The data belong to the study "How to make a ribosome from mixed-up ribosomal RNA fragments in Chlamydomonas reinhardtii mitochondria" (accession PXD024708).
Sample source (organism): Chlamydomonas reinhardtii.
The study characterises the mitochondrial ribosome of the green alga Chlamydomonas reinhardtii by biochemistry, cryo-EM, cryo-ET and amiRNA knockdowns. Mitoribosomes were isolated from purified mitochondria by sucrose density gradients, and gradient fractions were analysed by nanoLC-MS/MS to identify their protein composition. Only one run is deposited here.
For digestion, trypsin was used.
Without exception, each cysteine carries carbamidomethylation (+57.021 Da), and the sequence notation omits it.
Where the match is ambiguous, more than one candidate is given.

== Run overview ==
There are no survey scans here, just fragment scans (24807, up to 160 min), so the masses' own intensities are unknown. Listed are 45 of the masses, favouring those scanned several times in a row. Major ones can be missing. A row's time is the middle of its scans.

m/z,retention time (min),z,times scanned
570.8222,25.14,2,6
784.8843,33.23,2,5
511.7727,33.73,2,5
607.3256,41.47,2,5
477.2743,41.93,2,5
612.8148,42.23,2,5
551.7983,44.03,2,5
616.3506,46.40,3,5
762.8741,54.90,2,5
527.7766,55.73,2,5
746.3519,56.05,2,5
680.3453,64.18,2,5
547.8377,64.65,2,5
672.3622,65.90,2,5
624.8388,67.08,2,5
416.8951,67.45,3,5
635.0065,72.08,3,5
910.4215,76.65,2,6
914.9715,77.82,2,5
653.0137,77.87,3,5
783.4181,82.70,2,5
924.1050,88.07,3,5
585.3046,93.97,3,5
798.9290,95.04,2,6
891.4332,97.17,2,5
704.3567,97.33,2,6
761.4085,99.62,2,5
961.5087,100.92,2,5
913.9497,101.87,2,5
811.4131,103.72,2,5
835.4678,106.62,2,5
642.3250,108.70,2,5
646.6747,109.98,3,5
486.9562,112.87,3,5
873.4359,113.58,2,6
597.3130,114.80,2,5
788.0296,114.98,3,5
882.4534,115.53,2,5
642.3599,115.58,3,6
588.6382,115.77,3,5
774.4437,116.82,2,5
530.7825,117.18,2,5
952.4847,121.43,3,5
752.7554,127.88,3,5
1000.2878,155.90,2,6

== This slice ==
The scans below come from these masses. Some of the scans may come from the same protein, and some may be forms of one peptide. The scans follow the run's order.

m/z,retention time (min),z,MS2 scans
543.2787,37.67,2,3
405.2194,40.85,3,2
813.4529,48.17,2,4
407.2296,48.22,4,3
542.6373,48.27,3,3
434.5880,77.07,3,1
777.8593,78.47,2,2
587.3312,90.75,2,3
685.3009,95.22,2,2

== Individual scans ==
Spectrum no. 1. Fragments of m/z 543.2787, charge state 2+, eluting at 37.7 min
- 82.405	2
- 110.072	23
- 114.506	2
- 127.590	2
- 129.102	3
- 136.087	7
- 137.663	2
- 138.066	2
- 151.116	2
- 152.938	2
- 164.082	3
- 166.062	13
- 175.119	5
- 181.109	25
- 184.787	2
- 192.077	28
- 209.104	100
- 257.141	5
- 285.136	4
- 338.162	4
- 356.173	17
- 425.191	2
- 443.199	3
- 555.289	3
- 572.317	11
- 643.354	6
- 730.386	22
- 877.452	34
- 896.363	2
Proposed peptide: AHFSAPSNVR (0.99)
Source protein: Uncharacterized protein (CHLRE_01g040000v5, A8HMG7)
Annotation:
110.072 → Imm-H
175.119 → y1
181.109 → a2
209.104 → b2
257.141 → internal-HF-CO
285.136 → internal-HF
338.162 → b3-H2O
356.173 → b3
425.191 → b4-H2O
555.289 → y5-NH3
572.317 → y5
643.354 → y6
730.386 → y7
877.452 → y8

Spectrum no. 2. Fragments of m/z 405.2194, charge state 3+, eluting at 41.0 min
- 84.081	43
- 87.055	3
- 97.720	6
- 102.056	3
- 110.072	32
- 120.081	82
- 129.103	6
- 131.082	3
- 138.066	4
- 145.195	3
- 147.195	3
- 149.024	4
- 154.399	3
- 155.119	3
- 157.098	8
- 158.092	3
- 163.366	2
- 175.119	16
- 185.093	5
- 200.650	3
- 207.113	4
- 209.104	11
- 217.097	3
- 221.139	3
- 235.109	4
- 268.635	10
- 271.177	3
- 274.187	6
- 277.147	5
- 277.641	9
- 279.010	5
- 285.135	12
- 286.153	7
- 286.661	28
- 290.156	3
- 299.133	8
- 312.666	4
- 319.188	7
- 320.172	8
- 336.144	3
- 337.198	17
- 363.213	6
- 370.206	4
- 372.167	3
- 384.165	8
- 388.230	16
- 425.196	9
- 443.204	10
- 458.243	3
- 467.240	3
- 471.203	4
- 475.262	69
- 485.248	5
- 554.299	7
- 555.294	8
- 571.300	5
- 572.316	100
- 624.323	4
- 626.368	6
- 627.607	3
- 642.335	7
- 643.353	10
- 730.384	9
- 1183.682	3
Against scan 1, this peptide measures about 128.09 Da heavier. The peaks in common include scan 1's y1, y5, y6 and y7. Shifted by that mass: scan 1's b2 to 337.198 (b3 here).
Proposed peptide: KAHFSAPSNVR (0.99)
Source protein: Uncharacterized protein (CHLRE_01g040000v5, A8HMG7)
Annotation:
84.081 → Imm-K-NH3
87.055 → Imm-N
110.072 → Imm-H
120.081 → Imm-F
157.098 → internal-PS-CO
158.092 → y1-NH3
175.119 → y1
185.093 → internal-PS
207.113 → internal-FS-CO
209.104 → internal-AH
217.097 → internal-FS-H2O
235.109 → internal-FS
274.187 → y2
277.147 → b5-H2O^2
277.641 → b5-NH3^2
285.135 → internal-HF
286.153 → b5^2
286.661 → y5^2
299.133 → internal-PSN
312.666 → b6-H2O^2
319.188 → b3-H2O
320.172 → b3-NH3
337.198 → b3
372.167 → internal-HFS
388.230 → y3
443.204 → internal-AHFS
467.240 → b4-NH3
475.262 → y4
554.299 → y5-H2O
555.294 → y5-NH3
571.300 → b5
572.316 → y5
624.323 → b6-H2O
642.335 → b6
643.353 → y6
730.384 → y7

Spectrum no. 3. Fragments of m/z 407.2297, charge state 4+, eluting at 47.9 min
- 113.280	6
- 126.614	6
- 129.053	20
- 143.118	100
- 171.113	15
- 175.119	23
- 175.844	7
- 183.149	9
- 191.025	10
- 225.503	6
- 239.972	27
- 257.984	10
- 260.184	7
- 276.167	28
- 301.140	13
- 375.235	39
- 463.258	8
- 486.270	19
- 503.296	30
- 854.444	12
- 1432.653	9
Proposed peptide: AVPIRKDDEVQVTR (0.90)
Source protein: Uncharacterized protein (CHLRE_01g040000v5, A8HMG7)
Annotation:
143.118 → a2
171.113 → b2
175.119 → y1
276.167 → y2
375.235 → y3
486.270 → y4-NH3
503.296 → y4

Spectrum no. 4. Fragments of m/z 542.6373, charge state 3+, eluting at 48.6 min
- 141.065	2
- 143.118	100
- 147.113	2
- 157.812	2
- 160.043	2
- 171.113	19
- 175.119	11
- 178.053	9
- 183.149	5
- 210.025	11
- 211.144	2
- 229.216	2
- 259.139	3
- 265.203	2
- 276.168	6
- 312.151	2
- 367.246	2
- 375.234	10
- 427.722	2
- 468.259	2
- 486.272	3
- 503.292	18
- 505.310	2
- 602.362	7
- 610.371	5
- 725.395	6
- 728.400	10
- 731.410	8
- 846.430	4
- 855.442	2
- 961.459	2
The same neutral mass as scan 3, in a different charge state. Recurring here: scan 3's b2, y1, y2, y3 and y4.
Proposed peptide: AVPIRKDDEVQVTR (0.99)
Source protein: Uncharacterized protein (CHLRE_01g040000v5, A8HMG7)
Annotation:
143.118 → a2
171.113 → b2
175.119 → y1
183.149 → internal-PI-CO
211.144 → internal-PI
259.139 → y2-NH3
276.168 → y2
367.246 → internal-PIR
375.234 → y3
486.272 → y4-NH3
503.292 → y4
602.362 → y5
610.371 → internal-PIRKD
725.395 → internal-PIRKDD
728.400 → y12^2
731.410 → y6
846.430 → y7
961.459 → y8

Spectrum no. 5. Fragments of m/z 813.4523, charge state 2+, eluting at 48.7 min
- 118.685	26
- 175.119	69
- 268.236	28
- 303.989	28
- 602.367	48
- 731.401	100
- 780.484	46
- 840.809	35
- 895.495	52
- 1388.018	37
Same neutral mass as scan 4, in a different charge state and at about the same time. Recurring here: scan 4's y1, y5 and y6.
Proposed peptide: AVPIRKDDEVQVTR (0.90)
Source protein: Uncharacterized protein (CHLRE_01g040000v5, A8HMG7)
Annotation:
175.119 → y1
602.367 → y5
731.401 → y6
780.484 → b7
895.495 → b8

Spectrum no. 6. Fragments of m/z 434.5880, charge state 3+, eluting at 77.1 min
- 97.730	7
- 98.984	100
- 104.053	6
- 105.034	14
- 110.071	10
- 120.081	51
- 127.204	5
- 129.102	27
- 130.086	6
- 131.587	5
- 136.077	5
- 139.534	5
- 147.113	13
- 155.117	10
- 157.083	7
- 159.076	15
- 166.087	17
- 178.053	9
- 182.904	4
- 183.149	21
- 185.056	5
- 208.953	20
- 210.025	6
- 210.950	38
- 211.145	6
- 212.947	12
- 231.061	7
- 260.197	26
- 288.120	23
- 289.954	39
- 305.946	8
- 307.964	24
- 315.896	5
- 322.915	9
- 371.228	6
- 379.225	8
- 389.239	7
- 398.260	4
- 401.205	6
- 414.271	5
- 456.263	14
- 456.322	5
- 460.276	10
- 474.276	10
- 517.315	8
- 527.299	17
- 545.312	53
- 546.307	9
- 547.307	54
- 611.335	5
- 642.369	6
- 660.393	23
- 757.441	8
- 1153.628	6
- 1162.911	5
Proposed peptide: KLMTAPLSAELK (0.99)
Source protein: Uncharacterized protein (CHLRE_01g040000v5, A8HMG7)
Annotation:
104.053 → Imm-M
129.102 → y1-H2O
130.086 → y1-NH3
147.113 → y1
260.197 → y2
288.120 → internal-SAE
371.228 → y3-H2O
379.225 → y7^2
389.239 → y3
401.205 → internal-LSAE
456.263 → b4-H2O
460.276 → y4
474.276 → b4
517.315 → a5
527.299 → b5-H2O
545.312 → b5
547.307 → y5
611.335 → internal-PLSAEL
642.369 → b6
660.393 → y6
757.441 → y7

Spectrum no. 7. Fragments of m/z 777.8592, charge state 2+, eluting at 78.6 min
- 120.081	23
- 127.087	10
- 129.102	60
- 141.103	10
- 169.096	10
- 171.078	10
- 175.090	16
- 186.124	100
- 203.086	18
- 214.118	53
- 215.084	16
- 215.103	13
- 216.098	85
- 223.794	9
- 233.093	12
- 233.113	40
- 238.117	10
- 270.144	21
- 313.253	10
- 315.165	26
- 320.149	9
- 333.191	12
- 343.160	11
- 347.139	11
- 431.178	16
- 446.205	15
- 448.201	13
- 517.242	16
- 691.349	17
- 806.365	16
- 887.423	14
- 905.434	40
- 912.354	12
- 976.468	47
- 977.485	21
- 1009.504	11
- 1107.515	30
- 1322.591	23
Proposed peptide: GKFTEQDVAMTNVD (0.99)
Source protein: Uncharacterized protein (CHLRE_01g040000v5, A8HMG7)
Annotation:
120.081 → Imm-F
169.096 → b2-NH3
175.090 → internal-AM-CO
186.124 → b2
203.086 → internal-AM
214.118 → internal-NV
215.084 → internal-MT-H2O
215.103 → y2-H2O
216.098 → internal-TN
233.093 → internal-MT
233.113 → y2
315.165 → internal-TNV
333.191 → b3
343.160 → internal-QDV
347.139 → internal-MTN
431.178 → y4-NH3
446.205 → internal-MTNV
448.201 → y4
691.349 → b6
806.365 → b7
887.423 → b8-H2O
905.434 → b8
976.468 → b9
1107.515 → b10
1322.591 → b12

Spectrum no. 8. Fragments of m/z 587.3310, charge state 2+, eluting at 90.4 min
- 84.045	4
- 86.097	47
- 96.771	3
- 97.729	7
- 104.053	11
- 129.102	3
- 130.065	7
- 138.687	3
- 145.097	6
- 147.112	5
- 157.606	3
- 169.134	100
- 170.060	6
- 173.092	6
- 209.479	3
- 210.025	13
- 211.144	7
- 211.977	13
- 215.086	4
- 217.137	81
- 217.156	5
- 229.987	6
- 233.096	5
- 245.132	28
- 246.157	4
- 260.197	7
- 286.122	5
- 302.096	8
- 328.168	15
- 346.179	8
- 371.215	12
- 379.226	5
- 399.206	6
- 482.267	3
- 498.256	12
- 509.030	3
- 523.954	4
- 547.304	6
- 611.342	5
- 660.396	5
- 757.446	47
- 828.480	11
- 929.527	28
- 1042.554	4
Against scan 6, this peptide measures about 128.09 Da lighter. Shared peaks include that scan's y1, y2, y5, y6, y7 and y7^2. Shifted by that mass: that scan's b4 to 346.179 (b3 here).
Proposed peptide: LMTAPLSAELK (0.99)
Source protein: Uncharacterized protein (CHLRE_01g040000v5, A8HMG7)
Annotation:
84.045 → Imm-E-H2O
86.097 → Imm-L/I
104.053 → Imm-M
129.102 → y1-H2O
145.097 → internal-TA-CO
147.112 → y1
173.092 → internal-TA
211.144 → internal-PL
215.086 → internal-MT-H2O
217.137 → a2
233.096 → internal-MT
245.132 → b2
260.197 → y2
328.168 → b3-H2O
346.179 → b3
379.226 → y7^2
399.206 → b4-H2O
498.256 → internal-PLSAE
547.304 → y5
611.342 → internal-PLSAEL
660.396 → y6
757.446 → y7
828.480 → y8
929.527 → y9
1042.554 → y10-H2O

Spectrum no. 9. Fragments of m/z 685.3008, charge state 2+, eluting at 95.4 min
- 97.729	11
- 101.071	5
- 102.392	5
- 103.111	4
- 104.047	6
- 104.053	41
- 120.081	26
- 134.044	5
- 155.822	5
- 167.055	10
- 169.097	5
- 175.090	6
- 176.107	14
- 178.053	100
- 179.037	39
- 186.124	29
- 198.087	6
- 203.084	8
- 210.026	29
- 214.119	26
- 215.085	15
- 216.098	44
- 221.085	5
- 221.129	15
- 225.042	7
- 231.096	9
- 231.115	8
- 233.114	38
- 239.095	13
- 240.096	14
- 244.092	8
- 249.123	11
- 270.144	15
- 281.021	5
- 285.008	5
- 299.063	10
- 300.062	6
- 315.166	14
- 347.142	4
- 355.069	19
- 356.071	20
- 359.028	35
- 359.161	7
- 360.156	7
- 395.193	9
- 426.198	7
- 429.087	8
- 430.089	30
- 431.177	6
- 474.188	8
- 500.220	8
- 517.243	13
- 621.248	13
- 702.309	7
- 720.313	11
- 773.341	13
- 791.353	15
Against scan 7, the neutral mass is about 185.12 Da lighter. Recurring here: scan 7's y2. Moved by the same mass: scan 7's b7 to 621.248 (b5 here), b8 to 720.313 (b6 here), b9 to 791.353 (b7 here).
Proposed peptide: FTEQDVAMTNVD (0.99)
Source protein: Uncharacterized protein (CHLRE_01g040000v5, A8HMG7)
Annotation:
101.071 → Imm-Q
104.053 → Imm-M
120.081 → Imm-F
134.044 → y1
221.129 → a2
231.115 → b2-H2O
233.114 → y2
249.123 → b2
315.166 → internal-TNV
360.156 → b3-H2O
431.177 → y4-NH3
621.248 → b5
702.309 → b6-H2O
720.313 → b6
773.341 → b7-H2O
791.353 → b7

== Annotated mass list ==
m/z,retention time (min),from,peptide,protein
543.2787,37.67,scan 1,AHFSAPSNVR,Uncharacterized protein (A8HMG7)
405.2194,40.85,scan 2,KAHFSAPSNVR,Uncharacterized protein (A8HMG7)
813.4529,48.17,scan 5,AVPIRKDDEVQVTR,Uncharacterized protein (A8HMG7)
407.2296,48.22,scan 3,AVPIRKDDEVQVTR,Uncharacterized protein (A8HMG7)
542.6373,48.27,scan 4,AVPIRKDDEVQVTR,Uncharacterized protein (A8HMG7)
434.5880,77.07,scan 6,KLMTAPLSAELK,Uncharacterized protein (A8HMG7)
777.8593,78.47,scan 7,GKFTEQDVAMTNVD,Uncharacterized protein (A8HMG7)
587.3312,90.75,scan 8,LMTAPLSAELK,Uncharacterized protein (A8HMG7)
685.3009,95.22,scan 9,FTEQDVAMTNVD,Uncharacterized protein (A8HMG7)

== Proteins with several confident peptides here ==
- Scans 1, 2, 3, 4, 5, 6, 7, 8 and 9: 7 peptides of Uncharacterized protein (CHLRE_01g040000v5, A8HMG7). These scans cover residues 16-26, 28-39, 46-59 and 132-145 of its 145 residues.